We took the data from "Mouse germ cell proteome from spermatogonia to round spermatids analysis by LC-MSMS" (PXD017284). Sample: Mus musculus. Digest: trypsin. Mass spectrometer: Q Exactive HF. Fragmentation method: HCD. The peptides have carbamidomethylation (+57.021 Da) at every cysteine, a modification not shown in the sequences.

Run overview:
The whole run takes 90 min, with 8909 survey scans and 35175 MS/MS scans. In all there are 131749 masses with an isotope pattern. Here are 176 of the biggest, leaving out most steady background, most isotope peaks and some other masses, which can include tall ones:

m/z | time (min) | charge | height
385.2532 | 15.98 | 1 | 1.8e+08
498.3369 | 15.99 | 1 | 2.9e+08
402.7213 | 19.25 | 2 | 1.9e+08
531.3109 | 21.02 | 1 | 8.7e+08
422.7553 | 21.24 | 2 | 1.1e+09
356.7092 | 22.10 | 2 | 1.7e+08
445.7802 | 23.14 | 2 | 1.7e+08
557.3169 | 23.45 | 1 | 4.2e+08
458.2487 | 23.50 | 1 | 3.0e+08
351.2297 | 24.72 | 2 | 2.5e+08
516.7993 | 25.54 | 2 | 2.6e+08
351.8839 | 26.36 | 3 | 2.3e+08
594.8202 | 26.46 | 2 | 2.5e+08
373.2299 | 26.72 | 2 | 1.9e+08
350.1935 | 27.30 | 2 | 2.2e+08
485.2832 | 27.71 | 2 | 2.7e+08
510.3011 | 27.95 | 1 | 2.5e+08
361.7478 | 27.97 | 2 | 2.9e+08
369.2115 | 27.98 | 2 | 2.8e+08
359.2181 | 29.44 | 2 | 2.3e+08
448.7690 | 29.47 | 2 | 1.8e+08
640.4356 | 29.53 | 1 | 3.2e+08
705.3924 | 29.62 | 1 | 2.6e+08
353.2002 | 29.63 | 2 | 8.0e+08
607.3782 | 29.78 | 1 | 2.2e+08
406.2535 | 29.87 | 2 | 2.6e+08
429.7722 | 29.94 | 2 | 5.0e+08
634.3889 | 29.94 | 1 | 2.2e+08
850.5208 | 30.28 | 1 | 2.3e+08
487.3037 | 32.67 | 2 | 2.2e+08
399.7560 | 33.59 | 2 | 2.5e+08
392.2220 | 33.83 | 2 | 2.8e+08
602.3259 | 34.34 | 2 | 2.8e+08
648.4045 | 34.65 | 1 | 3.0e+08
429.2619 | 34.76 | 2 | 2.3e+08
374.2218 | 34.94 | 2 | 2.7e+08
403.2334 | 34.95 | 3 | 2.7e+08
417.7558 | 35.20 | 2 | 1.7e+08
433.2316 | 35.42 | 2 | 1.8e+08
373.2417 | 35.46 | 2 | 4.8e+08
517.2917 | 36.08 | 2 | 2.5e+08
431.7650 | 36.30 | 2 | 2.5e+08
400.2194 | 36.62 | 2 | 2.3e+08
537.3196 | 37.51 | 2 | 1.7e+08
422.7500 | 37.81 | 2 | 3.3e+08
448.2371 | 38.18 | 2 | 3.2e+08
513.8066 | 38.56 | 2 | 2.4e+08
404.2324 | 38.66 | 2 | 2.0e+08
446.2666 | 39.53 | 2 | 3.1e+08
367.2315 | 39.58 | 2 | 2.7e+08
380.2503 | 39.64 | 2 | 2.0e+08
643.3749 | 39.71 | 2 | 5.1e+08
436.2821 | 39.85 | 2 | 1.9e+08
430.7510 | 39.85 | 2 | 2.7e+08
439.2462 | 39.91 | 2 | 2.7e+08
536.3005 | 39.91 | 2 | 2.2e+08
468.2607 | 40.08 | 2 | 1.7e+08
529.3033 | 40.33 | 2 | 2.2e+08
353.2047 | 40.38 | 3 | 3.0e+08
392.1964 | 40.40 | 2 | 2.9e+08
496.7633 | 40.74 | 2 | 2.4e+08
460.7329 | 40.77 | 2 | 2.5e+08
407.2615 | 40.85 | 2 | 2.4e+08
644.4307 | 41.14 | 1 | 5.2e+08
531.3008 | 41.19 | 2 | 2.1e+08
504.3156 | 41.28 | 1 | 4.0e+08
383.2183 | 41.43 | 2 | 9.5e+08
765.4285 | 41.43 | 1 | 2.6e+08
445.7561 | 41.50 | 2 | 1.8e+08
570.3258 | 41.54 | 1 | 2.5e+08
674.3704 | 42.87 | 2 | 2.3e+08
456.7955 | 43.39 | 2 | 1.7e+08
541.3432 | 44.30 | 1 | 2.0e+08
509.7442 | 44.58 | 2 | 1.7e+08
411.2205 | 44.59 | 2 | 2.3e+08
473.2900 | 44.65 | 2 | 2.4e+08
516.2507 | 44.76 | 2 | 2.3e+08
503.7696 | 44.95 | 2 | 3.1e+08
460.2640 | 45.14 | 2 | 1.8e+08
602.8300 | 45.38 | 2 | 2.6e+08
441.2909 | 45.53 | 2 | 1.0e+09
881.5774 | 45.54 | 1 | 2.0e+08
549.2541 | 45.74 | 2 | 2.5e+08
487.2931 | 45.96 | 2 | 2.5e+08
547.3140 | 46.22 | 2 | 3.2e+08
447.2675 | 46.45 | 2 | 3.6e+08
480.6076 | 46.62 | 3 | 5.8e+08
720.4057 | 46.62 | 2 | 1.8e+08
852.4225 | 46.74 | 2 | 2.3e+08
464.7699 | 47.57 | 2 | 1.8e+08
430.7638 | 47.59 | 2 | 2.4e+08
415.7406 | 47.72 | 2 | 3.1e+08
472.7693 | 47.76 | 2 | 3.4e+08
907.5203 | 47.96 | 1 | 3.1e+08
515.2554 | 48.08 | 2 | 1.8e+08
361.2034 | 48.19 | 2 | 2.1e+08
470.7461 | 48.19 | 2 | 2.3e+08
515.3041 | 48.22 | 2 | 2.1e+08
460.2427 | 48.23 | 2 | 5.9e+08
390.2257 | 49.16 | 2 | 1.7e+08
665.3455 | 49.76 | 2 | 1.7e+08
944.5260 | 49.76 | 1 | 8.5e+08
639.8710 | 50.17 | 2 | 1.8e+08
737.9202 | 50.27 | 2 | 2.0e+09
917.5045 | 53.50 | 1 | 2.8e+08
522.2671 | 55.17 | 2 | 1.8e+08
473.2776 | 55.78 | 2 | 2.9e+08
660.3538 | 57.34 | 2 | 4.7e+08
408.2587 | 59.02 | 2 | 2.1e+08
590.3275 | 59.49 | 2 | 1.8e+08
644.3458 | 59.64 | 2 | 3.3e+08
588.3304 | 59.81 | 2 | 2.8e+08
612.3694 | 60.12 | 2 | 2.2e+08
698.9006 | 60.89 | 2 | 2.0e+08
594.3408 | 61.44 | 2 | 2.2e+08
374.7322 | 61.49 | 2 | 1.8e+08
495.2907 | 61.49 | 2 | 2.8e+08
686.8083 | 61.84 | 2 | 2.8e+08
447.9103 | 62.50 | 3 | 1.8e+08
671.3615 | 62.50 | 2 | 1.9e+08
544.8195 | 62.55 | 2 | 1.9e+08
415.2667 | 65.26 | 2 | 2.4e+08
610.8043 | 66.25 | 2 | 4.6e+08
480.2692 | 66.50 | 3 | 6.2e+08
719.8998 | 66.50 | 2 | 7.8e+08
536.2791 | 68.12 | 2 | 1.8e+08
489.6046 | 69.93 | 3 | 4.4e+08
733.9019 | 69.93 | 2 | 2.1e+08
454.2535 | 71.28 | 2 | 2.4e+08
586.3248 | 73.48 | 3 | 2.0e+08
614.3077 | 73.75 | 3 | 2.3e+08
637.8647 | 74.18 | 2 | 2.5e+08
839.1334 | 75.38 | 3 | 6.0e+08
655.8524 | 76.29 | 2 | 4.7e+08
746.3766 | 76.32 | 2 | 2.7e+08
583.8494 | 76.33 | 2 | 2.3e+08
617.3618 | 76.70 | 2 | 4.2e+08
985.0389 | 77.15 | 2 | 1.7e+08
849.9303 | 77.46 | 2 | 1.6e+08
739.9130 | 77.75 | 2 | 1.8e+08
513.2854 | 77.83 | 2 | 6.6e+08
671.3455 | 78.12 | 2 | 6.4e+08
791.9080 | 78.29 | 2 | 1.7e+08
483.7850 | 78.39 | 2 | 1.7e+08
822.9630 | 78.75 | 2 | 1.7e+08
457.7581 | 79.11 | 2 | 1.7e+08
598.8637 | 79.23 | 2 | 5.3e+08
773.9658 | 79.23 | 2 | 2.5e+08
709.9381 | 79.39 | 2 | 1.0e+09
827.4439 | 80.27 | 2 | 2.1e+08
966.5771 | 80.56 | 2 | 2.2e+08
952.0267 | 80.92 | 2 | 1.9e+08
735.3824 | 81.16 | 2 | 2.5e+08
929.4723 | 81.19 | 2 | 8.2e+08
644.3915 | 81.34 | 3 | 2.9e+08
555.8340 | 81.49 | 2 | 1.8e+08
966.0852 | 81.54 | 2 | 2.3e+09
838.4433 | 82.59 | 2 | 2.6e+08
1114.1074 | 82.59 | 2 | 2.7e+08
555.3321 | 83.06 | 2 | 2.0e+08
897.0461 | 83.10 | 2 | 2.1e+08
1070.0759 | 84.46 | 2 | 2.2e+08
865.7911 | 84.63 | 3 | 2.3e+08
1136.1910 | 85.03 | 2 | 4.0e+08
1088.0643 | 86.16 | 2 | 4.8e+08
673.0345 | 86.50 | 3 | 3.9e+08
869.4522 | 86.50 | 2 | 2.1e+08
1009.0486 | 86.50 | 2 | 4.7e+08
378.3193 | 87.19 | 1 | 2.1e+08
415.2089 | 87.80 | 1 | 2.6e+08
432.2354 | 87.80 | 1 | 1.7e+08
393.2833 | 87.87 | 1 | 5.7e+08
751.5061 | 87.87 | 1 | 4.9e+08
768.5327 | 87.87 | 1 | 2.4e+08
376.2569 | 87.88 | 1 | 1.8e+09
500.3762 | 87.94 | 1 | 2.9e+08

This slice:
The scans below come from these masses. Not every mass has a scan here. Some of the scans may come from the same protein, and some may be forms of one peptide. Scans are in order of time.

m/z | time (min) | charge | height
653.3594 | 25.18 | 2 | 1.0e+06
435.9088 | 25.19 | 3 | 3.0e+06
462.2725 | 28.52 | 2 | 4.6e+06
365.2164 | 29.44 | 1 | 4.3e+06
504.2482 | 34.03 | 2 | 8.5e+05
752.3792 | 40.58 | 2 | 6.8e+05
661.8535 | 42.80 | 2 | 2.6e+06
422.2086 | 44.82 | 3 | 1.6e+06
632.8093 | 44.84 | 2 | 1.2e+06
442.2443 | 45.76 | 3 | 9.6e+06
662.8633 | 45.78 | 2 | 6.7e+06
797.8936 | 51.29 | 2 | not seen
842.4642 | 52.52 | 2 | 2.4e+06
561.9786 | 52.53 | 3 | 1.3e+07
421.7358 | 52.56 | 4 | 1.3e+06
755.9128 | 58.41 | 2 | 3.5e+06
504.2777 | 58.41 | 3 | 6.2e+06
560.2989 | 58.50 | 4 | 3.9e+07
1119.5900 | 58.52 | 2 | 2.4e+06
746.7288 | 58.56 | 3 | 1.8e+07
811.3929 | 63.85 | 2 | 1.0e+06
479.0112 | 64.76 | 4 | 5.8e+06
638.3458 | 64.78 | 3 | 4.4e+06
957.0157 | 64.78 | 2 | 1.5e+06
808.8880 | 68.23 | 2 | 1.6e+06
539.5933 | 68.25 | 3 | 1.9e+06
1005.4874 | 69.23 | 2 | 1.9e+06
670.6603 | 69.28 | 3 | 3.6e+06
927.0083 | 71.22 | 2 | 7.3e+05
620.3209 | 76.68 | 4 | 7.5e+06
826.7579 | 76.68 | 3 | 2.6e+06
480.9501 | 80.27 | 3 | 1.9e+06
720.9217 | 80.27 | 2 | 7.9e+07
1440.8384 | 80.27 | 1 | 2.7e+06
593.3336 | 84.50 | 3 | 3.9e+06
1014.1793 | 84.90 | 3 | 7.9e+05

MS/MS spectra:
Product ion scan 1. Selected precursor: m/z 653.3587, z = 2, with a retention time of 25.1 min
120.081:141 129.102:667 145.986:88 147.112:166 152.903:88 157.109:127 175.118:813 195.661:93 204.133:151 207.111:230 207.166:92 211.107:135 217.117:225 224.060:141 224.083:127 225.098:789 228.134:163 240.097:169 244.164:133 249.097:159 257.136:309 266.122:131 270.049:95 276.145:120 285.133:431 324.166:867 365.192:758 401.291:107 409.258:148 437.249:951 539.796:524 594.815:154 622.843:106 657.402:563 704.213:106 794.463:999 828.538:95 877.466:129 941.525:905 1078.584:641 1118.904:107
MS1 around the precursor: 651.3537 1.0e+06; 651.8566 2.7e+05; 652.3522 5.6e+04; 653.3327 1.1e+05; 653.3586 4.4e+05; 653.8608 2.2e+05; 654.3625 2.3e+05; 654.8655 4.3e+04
Match: VQHFHQQLLR (99%)
Peak labels: 120.081 immonium F, 157.109 y1-H2O+, 175.118 y1+, 211.107 b2-NH3+, 228.134 b2+, 257.136 HF-CO internal, 266.122 QH internal, 285.133 HF internal, 365.192 b3+, 401.291 y3+, 539.796 y8++, 657.402 y5+, 794.463 y6+, 941.525 y7+, 1078.584 y8+

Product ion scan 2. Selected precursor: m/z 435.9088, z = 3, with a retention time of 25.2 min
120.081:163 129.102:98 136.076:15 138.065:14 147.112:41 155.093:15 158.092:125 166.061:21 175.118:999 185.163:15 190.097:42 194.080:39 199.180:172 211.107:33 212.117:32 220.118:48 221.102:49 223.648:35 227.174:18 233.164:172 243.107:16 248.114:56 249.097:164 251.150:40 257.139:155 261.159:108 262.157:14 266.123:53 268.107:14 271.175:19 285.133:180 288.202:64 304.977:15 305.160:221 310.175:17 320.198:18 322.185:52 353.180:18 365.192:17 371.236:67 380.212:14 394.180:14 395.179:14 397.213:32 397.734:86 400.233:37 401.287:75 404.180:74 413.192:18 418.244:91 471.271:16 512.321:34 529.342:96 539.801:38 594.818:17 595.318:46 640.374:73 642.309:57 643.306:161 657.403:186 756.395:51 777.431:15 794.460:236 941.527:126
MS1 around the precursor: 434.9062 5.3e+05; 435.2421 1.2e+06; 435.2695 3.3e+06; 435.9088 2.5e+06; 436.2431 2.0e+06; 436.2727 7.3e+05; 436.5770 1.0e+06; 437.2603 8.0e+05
The same neutral mass as scan 1, in a different charge state and at about the same time. Shared peaks include that scan's b3+, y1+, y3+, y5+, y6+, y7+ and y8++.
Match: VQHFHQQLLR (99%)
Peak labels: 120.081 immonium F, 158.092 y1-NH3+, 175.118 y1+, 199.180 LL-CO internal, 211.107 b2-NH3+, 227.174 LL internal, 257.139 HF-CO internal, 266.123 QH internal, 271.175 y2-NH3+, 285.133 HF internal, 288.202 y2+, 365.192 b3+, 394.180 HQQ internal, 397.734 y6++, 401.287 y3+, 413.192 QHF internal, 471.271 y7++, 512.321 y4-NH3+, 529.342 y4+, 539.801 y8++, 595.318 y9-NH3++, 640.374 y5-NH3+, 657.403 y5+, 777.431 y6-NH3+, 794.460 y6+, 941.527 y7+

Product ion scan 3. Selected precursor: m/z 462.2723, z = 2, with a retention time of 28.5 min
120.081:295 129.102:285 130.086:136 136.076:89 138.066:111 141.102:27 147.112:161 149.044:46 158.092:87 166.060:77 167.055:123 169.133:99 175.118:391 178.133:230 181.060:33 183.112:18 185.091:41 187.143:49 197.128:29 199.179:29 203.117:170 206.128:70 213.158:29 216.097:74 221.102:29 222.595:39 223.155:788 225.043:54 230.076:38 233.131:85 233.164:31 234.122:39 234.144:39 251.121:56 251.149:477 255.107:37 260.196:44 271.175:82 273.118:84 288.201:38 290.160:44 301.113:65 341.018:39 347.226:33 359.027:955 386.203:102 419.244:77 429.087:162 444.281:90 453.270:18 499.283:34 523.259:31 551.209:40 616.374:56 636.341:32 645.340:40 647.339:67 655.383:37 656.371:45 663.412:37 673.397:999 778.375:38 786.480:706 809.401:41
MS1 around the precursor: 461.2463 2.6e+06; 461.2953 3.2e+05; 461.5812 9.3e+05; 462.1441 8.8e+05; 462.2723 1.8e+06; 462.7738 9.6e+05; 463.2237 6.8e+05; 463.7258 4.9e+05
Match: HLGSQLLR (99%)
Peak labels: 158.092 y1-NH3+, 175.118 y1+, 216.097 SQ internal, 223.155 a2+, 251.149 b2+, 255.107 GSQ-H2O internal, 271.175 y2-NH3+, 273.118 GSQ internal, 288.201 y2+, 290.160 b3-H2O+, 386.203 LGSQ internal, 453.270 prec-H2O++, 523.259 b5+, 616.374 y5+, 636.341 b6+, 655.383 y6-H2O+, 656.371 y6-NH3+, 673.397 y6+, 786.480 y7+

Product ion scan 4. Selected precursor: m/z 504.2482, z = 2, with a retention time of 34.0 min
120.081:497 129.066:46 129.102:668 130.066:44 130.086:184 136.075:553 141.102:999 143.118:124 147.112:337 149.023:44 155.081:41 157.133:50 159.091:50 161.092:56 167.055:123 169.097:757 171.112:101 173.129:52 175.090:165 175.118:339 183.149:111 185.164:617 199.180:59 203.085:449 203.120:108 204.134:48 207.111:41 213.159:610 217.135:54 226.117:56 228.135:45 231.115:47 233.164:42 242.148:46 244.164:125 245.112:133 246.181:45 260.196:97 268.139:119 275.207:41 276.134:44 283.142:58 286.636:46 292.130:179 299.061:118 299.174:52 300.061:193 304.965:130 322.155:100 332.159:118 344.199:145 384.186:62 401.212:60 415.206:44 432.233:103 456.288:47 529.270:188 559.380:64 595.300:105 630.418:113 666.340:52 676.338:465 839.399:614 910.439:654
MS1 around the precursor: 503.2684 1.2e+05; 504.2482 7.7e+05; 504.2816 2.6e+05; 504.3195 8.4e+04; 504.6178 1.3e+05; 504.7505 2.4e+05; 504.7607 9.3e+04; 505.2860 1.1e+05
Match: PAYFQRPE (99%)
Peak labels: 120.081 immonium F, 136.075 immonium Y, 141.102 a2+, 169.097 b2+, 245.112 y2+, 276.134 FQ internal, 332.159 b3+, 384.186 y3-NH3+, 401.212 y3+, 432.233 FQR internal, 529.270 y4+, 595.300 YFQR internal, 676.338 y5+, 839.399 y6+, 910.439 y7+

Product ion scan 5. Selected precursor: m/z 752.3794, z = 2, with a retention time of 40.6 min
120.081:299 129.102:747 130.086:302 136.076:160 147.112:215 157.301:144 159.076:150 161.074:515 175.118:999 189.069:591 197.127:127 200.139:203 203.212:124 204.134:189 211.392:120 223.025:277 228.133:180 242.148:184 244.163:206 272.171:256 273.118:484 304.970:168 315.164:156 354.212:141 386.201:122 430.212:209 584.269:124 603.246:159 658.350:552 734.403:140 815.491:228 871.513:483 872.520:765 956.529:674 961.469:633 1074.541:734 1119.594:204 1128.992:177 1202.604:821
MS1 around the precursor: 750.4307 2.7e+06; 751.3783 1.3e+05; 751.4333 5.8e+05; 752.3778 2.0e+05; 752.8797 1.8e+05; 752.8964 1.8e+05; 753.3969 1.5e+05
Match: GMLGALTNRPDSSGK (90%)
Peak labels: 129.102 y1-H2O+, 130.086 y1-NH3+, 147.112 y1+, 161.074 a2+, 189.069 b2+, 204.134 y2+, 242.148 LGA internal, 430.212 b5+, 658.350 y13++, 961.469 y9+, 1074.541 y10+, 1202.604 y12+

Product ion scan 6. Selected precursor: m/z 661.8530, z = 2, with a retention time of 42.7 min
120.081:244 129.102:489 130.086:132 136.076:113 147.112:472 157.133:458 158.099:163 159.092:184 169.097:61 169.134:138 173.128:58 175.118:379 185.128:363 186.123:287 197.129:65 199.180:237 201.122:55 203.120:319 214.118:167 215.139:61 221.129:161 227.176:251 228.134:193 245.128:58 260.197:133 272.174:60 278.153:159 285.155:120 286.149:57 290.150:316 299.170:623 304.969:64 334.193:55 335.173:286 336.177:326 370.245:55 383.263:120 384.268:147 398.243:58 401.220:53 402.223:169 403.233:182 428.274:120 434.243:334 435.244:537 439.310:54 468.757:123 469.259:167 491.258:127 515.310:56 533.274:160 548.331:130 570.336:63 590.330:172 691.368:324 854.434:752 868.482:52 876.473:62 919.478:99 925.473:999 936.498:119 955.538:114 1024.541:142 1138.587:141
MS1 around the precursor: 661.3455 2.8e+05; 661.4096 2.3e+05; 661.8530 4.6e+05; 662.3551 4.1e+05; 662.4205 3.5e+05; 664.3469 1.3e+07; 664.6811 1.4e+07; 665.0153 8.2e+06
Match: ALNVAYTVSTQR (99%)
Peak labels: 136.076 immonium Y, 157.133 a2+, 175.118 y1+, 185.128 b2+, 285.155 NVA internal, 286.149 y2-NH3+, 299.170 b3+, 370.245 a4+, 398.243 b4+, 491.258 y4+, 590.330 y5+, 691.368 y6+, 854.434 y7+, 919.478 b9+, 925.473 y8+, 1024.541 y9+, 1138.587 y10+

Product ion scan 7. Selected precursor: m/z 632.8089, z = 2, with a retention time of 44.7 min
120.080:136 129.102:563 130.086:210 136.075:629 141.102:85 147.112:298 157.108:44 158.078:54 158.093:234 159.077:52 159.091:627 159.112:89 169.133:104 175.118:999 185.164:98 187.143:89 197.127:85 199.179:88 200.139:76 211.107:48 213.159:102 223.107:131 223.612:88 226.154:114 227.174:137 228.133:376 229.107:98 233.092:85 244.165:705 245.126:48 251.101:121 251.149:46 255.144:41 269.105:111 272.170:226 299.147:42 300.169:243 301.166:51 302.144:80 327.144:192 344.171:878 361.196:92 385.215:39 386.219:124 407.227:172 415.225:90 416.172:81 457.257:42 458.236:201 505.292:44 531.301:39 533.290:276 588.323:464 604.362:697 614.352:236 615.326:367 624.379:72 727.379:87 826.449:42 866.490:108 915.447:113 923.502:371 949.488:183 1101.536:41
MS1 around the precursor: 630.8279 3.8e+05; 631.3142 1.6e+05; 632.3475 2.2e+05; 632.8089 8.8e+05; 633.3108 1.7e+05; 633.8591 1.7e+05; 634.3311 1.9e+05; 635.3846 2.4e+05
Match: YSVCMHNLIK (98%)
Peak labels: 129.102 y1-H2O+, 130.086 y1-NH3+, 136.075 immonium Y, 147.112 y1+, 223.107 a2+, 233.092 b2-H2O+, 251.101 b2+, 624.379 y5+, 915.447 y7+

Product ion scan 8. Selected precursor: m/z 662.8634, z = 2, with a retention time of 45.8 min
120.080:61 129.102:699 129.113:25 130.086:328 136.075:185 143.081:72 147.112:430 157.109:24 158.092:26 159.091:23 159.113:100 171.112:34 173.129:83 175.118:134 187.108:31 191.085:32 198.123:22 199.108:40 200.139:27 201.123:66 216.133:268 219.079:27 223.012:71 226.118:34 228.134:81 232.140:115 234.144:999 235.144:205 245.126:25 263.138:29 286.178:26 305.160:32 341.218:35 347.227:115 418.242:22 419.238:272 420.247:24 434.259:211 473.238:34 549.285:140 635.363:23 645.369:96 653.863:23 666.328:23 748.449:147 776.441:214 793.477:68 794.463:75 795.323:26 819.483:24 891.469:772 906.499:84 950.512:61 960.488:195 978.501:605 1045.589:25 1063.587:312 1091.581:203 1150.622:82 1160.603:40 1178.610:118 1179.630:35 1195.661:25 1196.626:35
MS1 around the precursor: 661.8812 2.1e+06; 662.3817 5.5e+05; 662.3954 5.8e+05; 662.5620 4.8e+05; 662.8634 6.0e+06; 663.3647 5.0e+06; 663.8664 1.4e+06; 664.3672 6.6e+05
Match: YVRPFLN[Deamidated]SISK (99%)
Peak labels: 120.080 immonium F, 129.102 y1-H2O+, 129.113 immonium R, 130.086 y1-NH3+, 136.075 immonium Y, 147.112 y1+, 173.129 SI-CO internal, 201.123 SI internal, 216.133 y2-H2O+, 234.144 y2+, 235.144 a2+, 245.126 b2-H2O+, 263.138 b2+, 347.227 y3+, 419.238 b3+, 434.259 y4+, 473.238 PFLN[Deamidated] internal, 549.285 y5+, 653.863 prec-H2O++, 748.449 a6+, 776.441 b6+, 891.469 b7+, 950.512 a8+, 960.488 b8-H2O+, 978.501 b8+, 1063.587 a9+, 1091.581 b9+, 1150.622 a10+, 1160.603 b10-H2O+, 1178.610 b10+

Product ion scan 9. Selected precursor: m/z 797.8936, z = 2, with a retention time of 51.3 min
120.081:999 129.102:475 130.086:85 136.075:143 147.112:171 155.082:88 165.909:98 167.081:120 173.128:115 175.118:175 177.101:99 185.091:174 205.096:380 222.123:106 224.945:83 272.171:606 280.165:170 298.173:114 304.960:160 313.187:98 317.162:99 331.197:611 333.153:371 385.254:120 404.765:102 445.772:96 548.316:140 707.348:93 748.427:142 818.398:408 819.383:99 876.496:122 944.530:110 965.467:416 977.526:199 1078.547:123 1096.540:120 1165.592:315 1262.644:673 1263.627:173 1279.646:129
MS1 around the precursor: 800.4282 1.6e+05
Match: FGQPSLFGQNSTPSK (99%)
Peak labels: 120.081 immonium F, 129.102 y1-H2O+, 130.086 y1-NH3+, 147.112 y1+, 167.081 PS-H2O internal, 177.101 a2+, 185.091 PS internal, 205.096 b2+, 313.187 y3-H2O+, 331.197 y3+, 333.153 b3+, 818.398 y8+, 965.467 y9+, 1078.547 y10+, 1165.592 y11+, 1262.644 y12+

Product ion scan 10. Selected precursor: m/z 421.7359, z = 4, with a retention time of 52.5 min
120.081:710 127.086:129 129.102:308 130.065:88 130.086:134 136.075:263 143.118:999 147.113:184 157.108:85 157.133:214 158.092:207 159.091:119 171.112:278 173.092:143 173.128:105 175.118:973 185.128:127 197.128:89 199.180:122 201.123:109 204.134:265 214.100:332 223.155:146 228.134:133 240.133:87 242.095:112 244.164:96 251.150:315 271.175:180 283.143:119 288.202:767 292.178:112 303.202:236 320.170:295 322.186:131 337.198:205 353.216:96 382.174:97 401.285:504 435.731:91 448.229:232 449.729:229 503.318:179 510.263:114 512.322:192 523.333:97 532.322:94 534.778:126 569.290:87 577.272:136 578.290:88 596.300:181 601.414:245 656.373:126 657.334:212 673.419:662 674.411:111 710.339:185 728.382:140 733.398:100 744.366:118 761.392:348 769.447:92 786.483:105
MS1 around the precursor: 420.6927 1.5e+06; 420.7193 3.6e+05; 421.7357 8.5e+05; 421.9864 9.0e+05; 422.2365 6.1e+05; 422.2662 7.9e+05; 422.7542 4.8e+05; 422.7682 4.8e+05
Compared with scan 3, the neutral mass is about 760.38 Da heavier. The peaks in common include that scan's y1+, y2+ and y7+.
Match: RYQEALHLGSQLLR (99%)
Peak labels: 136.075 immonium Y, 157.108 y1-H2O+, 158.092 y1-NH3+, 175.118 y1+, 271.175 y2-NH3+, 288.202 y2+, 292.178 a2+, 320.170 b2+, 322.186 ALH internal, 401.285 y3+, 448.229 b3+, 449.729 b7++, 512.322 y4-NH3+, 534.778 b9++, 569.290 b10-H2O++, 577.272 b4+, 656.373 y6-NH3+, 733.398 a6+, 744.366 b6-NH3+, 761.392 b6+, 769.447 y7-NH3+, 786.483 y7+
Apparently also in the isolation window: GLGLSIVGK, charge 2, m/z 422.27; its peaks: 147.113 y1+, 171.112 b2+, 204.134 y2+, 228.134 b3+, 303.202 y3+, 503.318 y5+, 673.419 y7+

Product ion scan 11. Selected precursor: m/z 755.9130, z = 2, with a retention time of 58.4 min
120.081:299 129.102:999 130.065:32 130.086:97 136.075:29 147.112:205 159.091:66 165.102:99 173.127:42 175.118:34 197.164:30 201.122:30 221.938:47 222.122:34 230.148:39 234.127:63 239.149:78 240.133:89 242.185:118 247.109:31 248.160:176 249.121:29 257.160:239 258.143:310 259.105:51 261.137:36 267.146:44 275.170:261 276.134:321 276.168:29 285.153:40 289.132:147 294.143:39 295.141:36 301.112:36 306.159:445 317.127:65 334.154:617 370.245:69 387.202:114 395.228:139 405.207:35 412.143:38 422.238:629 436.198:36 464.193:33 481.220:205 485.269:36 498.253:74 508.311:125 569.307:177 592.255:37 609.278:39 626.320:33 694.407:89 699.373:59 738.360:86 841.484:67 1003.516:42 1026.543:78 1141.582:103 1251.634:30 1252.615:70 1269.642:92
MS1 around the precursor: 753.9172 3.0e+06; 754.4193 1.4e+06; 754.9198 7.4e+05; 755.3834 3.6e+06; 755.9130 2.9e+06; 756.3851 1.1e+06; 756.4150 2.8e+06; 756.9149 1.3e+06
Match: LKQDGQFSVLFTK (99%)
Peak labels: 120.081 immonium F, 129.102 y1-H2O+, 130.086 y1-NH3+, 147.112 y1+, 230.148 y2-H2O+, 242.185 b2+, 248.160 y2+, 301.112 QDG internal, 370.245 b3+, 395.228 y3+, 485.269 b4+, 508.311 y4+, 626.320 y11-H2O++, 694.407 y6+, 699.373 y12++, 841.484 y7+, 1003.516 b9+, 1141.582 y10+, 1251.634 y11-H2O+, 1252.615 y11-NH3+, 1269.642 y11+

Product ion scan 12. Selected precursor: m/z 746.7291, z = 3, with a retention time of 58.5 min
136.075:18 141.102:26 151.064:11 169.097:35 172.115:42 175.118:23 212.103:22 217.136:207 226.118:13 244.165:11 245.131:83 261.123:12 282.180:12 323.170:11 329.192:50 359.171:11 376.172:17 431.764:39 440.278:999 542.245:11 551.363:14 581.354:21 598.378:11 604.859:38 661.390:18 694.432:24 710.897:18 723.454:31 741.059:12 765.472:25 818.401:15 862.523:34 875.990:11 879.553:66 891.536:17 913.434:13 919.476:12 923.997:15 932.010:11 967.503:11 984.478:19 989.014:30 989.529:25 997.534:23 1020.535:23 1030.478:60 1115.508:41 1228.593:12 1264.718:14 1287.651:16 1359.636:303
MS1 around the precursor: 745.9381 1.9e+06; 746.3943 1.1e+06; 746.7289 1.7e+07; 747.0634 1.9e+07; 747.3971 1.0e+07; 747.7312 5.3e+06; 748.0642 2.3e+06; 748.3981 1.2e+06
Match: MIMATNRPDTLDPALLRPGR (90%)
Peak labels: 141.102 PA-CO internal, 169.097 PA internal, 175.118 y1+, 217.136 a2+, 245.131 b2+, 282.180 PAL internal, 329.192 y3+, 376.172 b3+, 431.764 y8-NH3++, 440.278 y8++, 542.245 PDTLD internal, 551.363 PALLR internal, 581.354 y5-NH3+, 598.378 y5+, 604.859 y11++, 694.432 y6-NH3+, 710.897 y13++, 741.059 prec-NH3+++, 765.472 y7-NH3+, 818.401 b7+, 862.523 y8-NH3+, 879.553 y8+, 932.010 y17++, 989.014 y18-NH3++, 997.534 y18++, 1030.478 b9+, 1359.636 b12+

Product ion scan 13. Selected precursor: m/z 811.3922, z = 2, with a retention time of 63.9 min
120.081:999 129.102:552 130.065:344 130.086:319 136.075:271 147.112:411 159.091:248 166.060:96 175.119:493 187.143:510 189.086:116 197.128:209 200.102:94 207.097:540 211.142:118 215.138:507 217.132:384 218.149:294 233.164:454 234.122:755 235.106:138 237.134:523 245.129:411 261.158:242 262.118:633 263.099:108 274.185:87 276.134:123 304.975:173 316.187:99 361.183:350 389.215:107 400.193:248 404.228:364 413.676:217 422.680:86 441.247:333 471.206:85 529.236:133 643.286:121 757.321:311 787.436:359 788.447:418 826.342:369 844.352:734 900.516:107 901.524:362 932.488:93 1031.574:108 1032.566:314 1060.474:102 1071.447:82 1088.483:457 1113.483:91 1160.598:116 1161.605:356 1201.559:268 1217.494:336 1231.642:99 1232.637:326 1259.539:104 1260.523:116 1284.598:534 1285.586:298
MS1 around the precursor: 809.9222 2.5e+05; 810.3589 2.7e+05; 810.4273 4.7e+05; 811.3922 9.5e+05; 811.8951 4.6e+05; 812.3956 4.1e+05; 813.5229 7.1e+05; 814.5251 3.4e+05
Match: VHYENNSPFLTITS (99%)
Peak labels: 120.081 immonium F, 136.075 immonium Y, 189.086 y2-H2O+, 207.097 y2+, 237.134 b2+, 316.187 TIT internal, 400.193 b3+, 413.676 b7-H2O++, 422.680 b7++, 471.206 b8++, 529.236 b4+, 643.286 b5+, 757.321 b6+, 826.342 b7-H2O+, 844.352 b7+, 1060.474 a9+, 1071.447 b9-NH3+, 1088.483 b9+, 1201.559 b10+, 1284.598 b11-H2O+, 1285.586 b11-NH3+

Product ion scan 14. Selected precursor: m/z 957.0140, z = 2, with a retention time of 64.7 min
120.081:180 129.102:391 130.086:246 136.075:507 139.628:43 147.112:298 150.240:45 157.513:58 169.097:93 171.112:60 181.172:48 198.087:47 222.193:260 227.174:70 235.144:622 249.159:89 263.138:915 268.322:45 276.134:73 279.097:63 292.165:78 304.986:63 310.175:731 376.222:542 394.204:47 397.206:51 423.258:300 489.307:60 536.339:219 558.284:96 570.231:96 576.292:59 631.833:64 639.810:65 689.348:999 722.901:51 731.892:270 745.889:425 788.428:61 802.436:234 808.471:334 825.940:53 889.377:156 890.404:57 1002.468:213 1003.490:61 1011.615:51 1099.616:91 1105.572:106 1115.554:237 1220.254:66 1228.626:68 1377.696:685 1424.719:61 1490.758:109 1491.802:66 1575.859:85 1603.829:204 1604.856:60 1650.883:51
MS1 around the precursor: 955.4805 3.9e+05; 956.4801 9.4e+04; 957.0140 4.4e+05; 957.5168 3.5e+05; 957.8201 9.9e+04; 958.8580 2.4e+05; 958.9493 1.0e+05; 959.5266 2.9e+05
Match: VYLLYRPGHYDILYK (99%)
Peak labels: 129.102 y1-H2O+, 130.086 y1-NH3+, 136.075 immonium Y, 147.112 y1+, 227.174 LL internal, 235.144 a2+, 263.138 b2+, 279.097 YD internal, 292.165 y2-H2O+, 310.175 y2+, 376.222 b3+, 423.258 y3+, 489.307 b4+, 536.339 y4+, 570.231 PGHYD internal, 631.833 b10++, 689.348 b11++, 745.889 b12++, 802.436 b13++, 808.471 b6+, 825.940 y13++, 1099.616 b9+, 1105.572 y9+, 1377.696 b11+, 1424.719 y11+, 1490.758 b12+, 1650.883 y13+

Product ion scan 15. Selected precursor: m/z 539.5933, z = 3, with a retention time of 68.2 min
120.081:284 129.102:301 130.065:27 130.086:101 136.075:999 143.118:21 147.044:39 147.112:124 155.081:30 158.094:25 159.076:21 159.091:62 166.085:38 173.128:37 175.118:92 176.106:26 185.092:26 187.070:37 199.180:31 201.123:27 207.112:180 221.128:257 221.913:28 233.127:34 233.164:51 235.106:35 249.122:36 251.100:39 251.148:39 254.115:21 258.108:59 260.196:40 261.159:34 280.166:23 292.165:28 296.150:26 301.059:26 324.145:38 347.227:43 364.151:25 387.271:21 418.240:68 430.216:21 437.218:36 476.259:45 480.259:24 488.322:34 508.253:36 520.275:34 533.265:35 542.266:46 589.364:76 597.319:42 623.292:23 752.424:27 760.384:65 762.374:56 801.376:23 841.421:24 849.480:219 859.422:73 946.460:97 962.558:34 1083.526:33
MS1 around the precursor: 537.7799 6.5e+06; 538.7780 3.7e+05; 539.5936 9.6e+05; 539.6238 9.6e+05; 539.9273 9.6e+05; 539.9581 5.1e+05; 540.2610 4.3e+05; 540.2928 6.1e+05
Match: YADALHWYSYSLK (99%)
Peak labels: 129.102 y1-H2O+, 130.086 y1-NH3+, 136.075 immonium Y, 147.112 y1+, 159.076 AD-CO internal, 159.091 immonium W, 173.128 SL-CO internal, 187.070 AD internal, 201.123 SL internal, 207.112 a2+, 235.106 b2+, 251.100 YS internal, 251.148 LH internal, 258.108 ADA internal, 260.196 y2+, 296.150 HW-CO internal, 324.145 HW internal, 347.227 y3+, 533.265 y8-H2O++, 542.266 y8++, 597.319 y5+, 760.384 y6+, 946.460 y7+, 1083.526 y8+

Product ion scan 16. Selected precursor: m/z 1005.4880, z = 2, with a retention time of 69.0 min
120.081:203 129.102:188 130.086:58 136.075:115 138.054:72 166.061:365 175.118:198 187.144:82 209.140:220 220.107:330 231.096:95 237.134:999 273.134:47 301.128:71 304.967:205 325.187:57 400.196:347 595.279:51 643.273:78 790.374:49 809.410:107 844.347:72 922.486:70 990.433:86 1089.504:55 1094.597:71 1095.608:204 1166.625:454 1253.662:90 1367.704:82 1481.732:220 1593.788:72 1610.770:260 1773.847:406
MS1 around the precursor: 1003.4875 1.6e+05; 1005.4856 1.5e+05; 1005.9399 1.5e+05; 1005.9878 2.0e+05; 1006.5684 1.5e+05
Against scan 13, this peptide measures about 388.19 Da heavier. The peaks in common include scan 13's b2+, b3+, b5+ and b7+. Shifted by that mass: scan 13's y2+ to 595.279 (y5+ here).
Match: VHYENNSPFLTITSMTR (99%)
Peak labels: 120.081 immonium F, 136.075 immonium Y, 175.118 y1+, 209.140 a2+, 237.134 b2+, 273.134 HY-CO internal, 301.128 HY internal, 400.196 b3+, 595.279 y5+, 643.273 b5+, 809.410 y7+, 844.347 b7+, 922.486 y8+, 1166.625 y10+, 1253.662 y11+, 1367.704 y12+, 1481.732 y13+, 1593.788 y14-NH3+, 1610.770 y14+, 1773.847 y15+

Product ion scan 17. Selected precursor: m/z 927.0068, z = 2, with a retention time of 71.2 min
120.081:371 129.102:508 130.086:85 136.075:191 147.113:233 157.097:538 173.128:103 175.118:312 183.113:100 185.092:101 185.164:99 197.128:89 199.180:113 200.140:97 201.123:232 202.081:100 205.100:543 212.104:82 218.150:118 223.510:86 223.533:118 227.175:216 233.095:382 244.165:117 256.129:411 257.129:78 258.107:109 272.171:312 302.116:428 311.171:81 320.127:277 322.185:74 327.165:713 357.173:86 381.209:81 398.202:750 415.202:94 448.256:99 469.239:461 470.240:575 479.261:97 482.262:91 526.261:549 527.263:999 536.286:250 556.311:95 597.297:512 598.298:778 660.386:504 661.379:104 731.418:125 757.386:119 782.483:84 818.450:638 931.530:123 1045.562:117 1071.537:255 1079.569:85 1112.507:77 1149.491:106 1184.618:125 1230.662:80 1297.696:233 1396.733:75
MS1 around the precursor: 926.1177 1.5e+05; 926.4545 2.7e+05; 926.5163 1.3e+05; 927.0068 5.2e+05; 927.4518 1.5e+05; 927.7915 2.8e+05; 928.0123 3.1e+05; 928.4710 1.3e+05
Match: KAQEVLINTVFQTYAK (99%)
Peak labels: 120.081 immonium F, 129.102 y1-H2O+, 130.086 y1-NH3+, 136.075 immonium Y, 147.113 y1+, 183.113 b2-NH3+, 200.140 b2+, 201.123 y2-NH3+, 218.150 y2+, 311.171 b3-NH3+, 381.209 y3+, 479.261 y8++, 482.262 y4+, 527.263 y9-H2O++, 536.286 y9++, 556.311 b5+, 757.386 y6+, 782.483 b7+, 818.450 b14++, 1071.537 y9+, 1184.618 y10+, 1297.696 y11+

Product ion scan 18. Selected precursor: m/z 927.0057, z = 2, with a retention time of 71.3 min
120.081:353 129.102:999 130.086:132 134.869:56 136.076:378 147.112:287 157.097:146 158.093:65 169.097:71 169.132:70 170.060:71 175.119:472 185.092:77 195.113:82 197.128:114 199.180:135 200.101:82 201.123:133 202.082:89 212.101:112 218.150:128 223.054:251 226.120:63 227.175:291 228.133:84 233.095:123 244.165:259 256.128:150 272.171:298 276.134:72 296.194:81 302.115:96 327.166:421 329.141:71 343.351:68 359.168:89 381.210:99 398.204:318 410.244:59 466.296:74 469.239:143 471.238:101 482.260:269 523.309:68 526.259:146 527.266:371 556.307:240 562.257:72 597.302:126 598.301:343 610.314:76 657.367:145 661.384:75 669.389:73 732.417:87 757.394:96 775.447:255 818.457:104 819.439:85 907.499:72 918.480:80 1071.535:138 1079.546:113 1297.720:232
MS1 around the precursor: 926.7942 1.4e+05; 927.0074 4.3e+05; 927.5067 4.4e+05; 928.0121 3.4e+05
The same precursor as scan 17 and at about the same time. The peaks in common include scan 17's b14++, y1+, y2+, y3+, y4+, y6+, y9+ and y11+.
Match: KAQEVLINTVFQTYAK (99%)
Peak labels: 120.081 immonium F, 129.102 y1-H2O+, 130.086 y1-NH3+, 136.076 immonium Y, 147.112 y1+, 201.123 y2-NH3+, 218.150 y2+, 381.210 y3+, 482.260 y4+, 527.266 y9-H2O++, 556.307 b5+, 610.314 y5+, 669.389 b6+, 757.394 y6+, 818.457 b14++, 1071.535 y9+, 1297.720 y11+

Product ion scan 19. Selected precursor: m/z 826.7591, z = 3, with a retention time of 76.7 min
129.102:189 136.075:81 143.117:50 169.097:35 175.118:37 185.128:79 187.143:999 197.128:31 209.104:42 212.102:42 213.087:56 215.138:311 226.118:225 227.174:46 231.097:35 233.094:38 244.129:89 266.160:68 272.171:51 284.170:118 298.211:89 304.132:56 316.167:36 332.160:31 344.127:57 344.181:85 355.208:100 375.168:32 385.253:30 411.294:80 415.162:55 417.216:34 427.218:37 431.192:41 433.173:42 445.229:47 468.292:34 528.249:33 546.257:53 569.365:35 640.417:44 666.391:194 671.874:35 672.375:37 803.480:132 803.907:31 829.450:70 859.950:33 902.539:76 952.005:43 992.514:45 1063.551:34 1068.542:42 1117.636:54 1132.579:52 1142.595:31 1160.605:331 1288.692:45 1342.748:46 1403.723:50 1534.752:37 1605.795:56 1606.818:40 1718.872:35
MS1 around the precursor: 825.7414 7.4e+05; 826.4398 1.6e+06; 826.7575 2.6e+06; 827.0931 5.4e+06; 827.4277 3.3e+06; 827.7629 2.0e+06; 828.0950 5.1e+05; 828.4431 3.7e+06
Match: TLETMALLAMDKPAYYPTIAHK (99%)
Peak labels: 129.102 y1-H2O+, 136.075 immonium Y, 169.097 PA internal, 185.128 AL internal, 187.143 a2+, 197.128 b2-H2O+, 213.087 ET-H2O internal, 215.138 b2+, 227.174 LL internal, 231.097 ET internal, 233.094 TM internal, 244.129 DK internal, 266.160 y2-H2O+, 284.170 y2+, 298.211 ALL internal, 304.132 TMA internal, 316.167 MAL internal, 332.160 PAY internal, 344.181 b3+, 355.208 y3+, 375.168 MDK internal, 417.216 TMAL internal, 427.218 b4-H2O+, 431.192 LAMD internal, 433.173 ETMA internal, 445.229 b4+, 468.292 y4+, 666.391 y6+, 829.450 y7+, 859.950 y15++, 952.005 y17++, 992.514 y8+, 1063.551 y9+, 1132.579 y20++, 1142.595 y10-H2O+, 1160.605 y10+, 1288.692 y11+, 1403.723 y12+, 1534.752 y13+, 1605.795 y14+, 1718.872 y15+

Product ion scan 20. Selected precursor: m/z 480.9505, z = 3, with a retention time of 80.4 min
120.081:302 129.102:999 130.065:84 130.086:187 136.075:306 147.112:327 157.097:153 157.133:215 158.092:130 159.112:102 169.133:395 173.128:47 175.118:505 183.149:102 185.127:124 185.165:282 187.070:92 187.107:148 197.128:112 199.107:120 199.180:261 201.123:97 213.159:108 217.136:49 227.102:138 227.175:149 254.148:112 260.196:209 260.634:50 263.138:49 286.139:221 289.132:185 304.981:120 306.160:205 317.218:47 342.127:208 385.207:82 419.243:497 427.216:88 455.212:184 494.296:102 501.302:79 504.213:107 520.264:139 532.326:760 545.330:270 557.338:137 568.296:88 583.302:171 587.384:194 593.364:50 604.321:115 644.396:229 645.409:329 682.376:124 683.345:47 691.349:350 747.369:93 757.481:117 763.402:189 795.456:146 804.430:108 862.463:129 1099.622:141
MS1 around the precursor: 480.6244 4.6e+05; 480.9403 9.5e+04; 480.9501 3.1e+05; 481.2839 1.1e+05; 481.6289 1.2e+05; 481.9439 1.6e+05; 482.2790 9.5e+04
Match: ALQSVGQIVGEVLK (90%)
Peak labels: 129.102 y1-H2O+, 130.086 y1-NH3+, 147.112 y1+, 157.133 a2+, 185.127 b2+, 260.196 y2+, 545.330 y5+, 644.396 y6+, 757.481 y7+
Apparently also in the isolation window: IVKPEDLLLLMR, charge 3, m/z 480.62; its peaks: 175.118 y1+, 213.159 b2+, 306.160 y2+, 419.243 y3+, 532.326 y4+, 645.409 y5+, 682.376 b6+, 795.456 b7+, 1099.622 y9+

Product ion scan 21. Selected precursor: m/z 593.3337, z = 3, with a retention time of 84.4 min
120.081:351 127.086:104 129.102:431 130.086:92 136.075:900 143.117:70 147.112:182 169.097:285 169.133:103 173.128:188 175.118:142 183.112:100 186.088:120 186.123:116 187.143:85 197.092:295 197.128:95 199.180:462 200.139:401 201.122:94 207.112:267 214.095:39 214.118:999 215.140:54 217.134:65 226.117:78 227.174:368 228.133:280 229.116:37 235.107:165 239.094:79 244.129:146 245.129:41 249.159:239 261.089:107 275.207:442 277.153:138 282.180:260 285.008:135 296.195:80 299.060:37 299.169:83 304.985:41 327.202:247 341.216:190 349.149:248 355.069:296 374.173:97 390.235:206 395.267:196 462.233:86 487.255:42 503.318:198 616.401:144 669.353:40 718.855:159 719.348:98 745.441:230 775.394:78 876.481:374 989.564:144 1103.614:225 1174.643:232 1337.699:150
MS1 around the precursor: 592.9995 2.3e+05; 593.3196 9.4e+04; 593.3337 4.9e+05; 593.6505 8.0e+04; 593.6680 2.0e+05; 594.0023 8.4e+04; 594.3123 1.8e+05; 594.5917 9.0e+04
Match: VNLLYANLMEILDKK via the M+1 peak (99%)
Peak labels: 129.102 y1-H2O+, 130.086 y1-NH3+, 136.075 immonium Y, 147.112 y1+, 186.088 AN internal, 186.123 a2+, 197.092 b2-NH3+, 199.180 LL-CO internal, 200.139 NL-CO internal, 201.122 LD-CO internal, 207.112 YA-CO internal, 214.118 b2+, 227.174 LL internal, 228.133 NL internal, 229.116 LD internal, 235.107 YA internal, 244.129 DK internal, 245.129 LM internal, 249.159 LY-CO internal, 261.089 ME internal, 275.207 y2+, 277.153 LY internal, 299.169 ANL internal, 327.202 b3+, 341.216 NLL internal, 349.149 YAN internal, 374.173 LME internal, 390.235 y3+, 462.233 LYAN internal, 487.255 LMEI internal, 503.318 y4+, 616.401 y5+, 669.353 y11++, 745.441 y6+, 876.481 y7+, 989.564 y8+, 1103.614 y9+, 1174.643 y10+, 1337.699 y11+

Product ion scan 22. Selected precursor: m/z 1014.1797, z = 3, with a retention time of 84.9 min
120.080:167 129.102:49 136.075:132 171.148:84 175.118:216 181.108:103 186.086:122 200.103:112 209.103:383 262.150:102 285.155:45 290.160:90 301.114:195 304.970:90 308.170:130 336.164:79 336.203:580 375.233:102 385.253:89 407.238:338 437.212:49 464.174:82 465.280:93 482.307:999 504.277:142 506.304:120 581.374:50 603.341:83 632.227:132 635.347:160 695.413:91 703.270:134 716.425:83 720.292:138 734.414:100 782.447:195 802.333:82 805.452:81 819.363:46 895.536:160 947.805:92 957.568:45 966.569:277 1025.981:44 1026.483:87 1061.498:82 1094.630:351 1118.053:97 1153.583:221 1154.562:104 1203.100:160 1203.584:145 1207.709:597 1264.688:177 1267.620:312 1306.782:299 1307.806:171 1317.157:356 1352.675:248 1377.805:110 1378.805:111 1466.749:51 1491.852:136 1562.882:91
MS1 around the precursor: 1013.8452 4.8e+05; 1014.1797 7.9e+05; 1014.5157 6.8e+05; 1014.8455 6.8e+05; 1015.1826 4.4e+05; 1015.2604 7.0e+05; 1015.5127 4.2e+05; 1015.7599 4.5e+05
Match: VVHAVEVALATFNAESNGSYLQLVEISR plus an aluminium ion in place of three protons (+23.958 Da), site not determined (90%)
Peak labels: 120.080 immonium F, 136.075 immonium Y, 171.148 a2+, 175.118 y1+, 262.150 y2+, 308.170 VHA internal, 336.203 b3+, 375.233 y3+, 407.238 b4+, 437.212 HAVE internal, 504.277 y4+, 506.304 b5+, 603.341 y5+, 635.347 b6+, 716.425 y6+, 734.414 b7+, 805.452 b8+, 957.568 y8+, 1026.483 y18++, 1203.584 y22++, 1264.688 y11+

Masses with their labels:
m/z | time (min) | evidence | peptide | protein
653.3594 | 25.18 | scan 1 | VQHFHQQLLR | Mcm3ap
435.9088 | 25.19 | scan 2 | VQHFHQQLLR | Mcm3ap
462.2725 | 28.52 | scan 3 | HLGSQLLR | Psmd11
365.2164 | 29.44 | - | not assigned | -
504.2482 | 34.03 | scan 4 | PAYFQRPE | Eif3a
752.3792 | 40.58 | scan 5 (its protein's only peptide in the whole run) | GMLGALTNRPDSSGK | Fam219b (rests on one peptide)
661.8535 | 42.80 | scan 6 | ALNVAYTVSTQR | Mcm3ap
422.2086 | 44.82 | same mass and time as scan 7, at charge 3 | YSVCMHNLIK | Tex11
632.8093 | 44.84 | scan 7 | YSVCMHNLIK | Tex11
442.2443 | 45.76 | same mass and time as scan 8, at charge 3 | YVRPFLN[Deamidated]SISK | Psmd11
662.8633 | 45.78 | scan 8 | YVRPFLN[Deamidated]SISK | Psmd11
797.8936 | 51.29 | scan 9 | FGQPSLFGQNSTPSK | Mcm3ap
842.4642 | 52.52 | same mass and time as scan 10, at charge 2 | RYQEALHLGSQLLR | Psmd11
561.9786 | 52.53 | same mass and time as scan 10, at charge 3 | RYQEALHLGSQLLR | Psmd11
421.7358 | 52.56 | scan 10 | RYQEALHLGSQLLR | Psmd11
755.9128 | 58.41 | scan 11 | LKQDGQFSVLFTK | AHSG of Bos taurus, a contaminant
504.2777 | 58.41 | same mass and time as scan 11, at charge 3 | LKQDGQFSVLFTK | AHSG of Bos taurus, a contaminant
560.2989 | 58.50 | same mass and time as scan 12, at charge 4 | MIMATNRPDTLDPALLRPGR | Psmc6
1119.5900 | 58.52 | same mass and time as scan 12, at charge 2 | MIMATNRPDTLDPALLRPGR | Psmc6
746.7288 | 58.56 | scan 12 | MIMATNRPDTLDPALLRPGR | Psmc6
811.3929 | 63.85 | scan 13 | VHYENNSPFLTITS | Rpn1
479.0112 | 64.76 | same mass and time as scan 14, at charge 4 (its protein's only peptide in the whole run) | VYLLYRPGHYDILYK | Otub1 (rests on one peptide)
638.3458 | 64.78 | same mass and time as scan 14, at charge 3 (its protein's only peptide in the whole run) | VYLLYRPGHYDILYK | Otub1 (rests on one peptide)
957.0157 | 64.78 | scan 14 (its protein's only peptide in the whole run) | VYLLYRPGHYDILYK | Otub1 (rests on one peptide)
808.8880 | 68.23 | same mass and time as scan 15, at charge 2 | YADALHWYSYSLK | Tex11
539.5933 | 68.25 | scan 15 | YADALHWYSYSLK | Tex11
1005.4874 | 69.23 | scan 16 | VHYENNSPFLTITSMTR | Rpn1
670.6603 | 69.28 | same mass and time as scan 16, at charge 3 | VHYENNSPFLTITSMTR | Rpn1
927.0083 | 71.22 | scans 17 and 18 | KAQEVLINTVFQTYAK | Urb2
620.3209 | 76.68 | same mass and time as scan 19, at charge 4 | TLETMALLAMDKPAYYPTIAHK | Tex11
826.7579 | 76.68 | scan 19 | TLETMALLAMDKPAYYPTIAHK | Tex11
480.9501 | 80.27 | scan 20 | ALQSVGQIVGEVLK | Psmc6
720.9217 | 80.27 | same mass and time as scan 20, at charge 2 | ALQSVGQIVGEVLK | Psmc6
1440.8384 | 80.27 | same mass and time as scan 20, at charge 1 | ALQSVGQIVGEVLK | Psmc6
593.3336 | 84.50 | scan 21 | VNLLYANLMEILDKK via the M+1 peak | Tex11
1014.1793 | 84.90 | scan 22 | VVHAVEVALATFNAESNGSYLQLVEISR with an aluminium ion in place of three protons (+23.958 Da) (unlocalised) | AHSG of Bos taurus, a contaminant

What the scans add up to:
- Scans 1, 2, 6 and 9: 3 peptides of Germinal-center associated nuclear protein (Mcm3ap, Q9WUU9). These scans cover residues 33-47, 877-888 and 1317-1326 of its 1971 residues.
- Scans 3, 8 and 10: 3 peptides of 26S proteasome non-ATPase regulatory subunit 11 (Psmd11, Q8BG32). These scans cover residues 72-82 and 142-155 of its 422 residues.
- Scans 7, 15, 19 and 21: 4 peptides of Testis-expressed protein 11 (Tex11, Q14AT2). These scans cover residues 419-431, 759-780, 800-809 and 897-911 of its 947 residues.
- Scans 11 and 22: 2 peptides of Alpha-2-HS-glycoprotein (AHSG, P12763, Bos taurus), a common contaminant. These scans cover residues 119-131 and 160-187 of its 359 residues.
- Scans 12 and 20: 2 peptides of 26S proteasome regulatory subunit 10B (Psmc6, P62334). These scans cover residues 49-62 and 275-294 of its 389 residues.
- Scans 13 and 16: 2 peptides of Dolichyl-diphosphooligosaccharide--protein glycosyltransferase subunit 1 (Rpn1, Q91YQ5). These scans cover residues 217-233 of its 608 residues.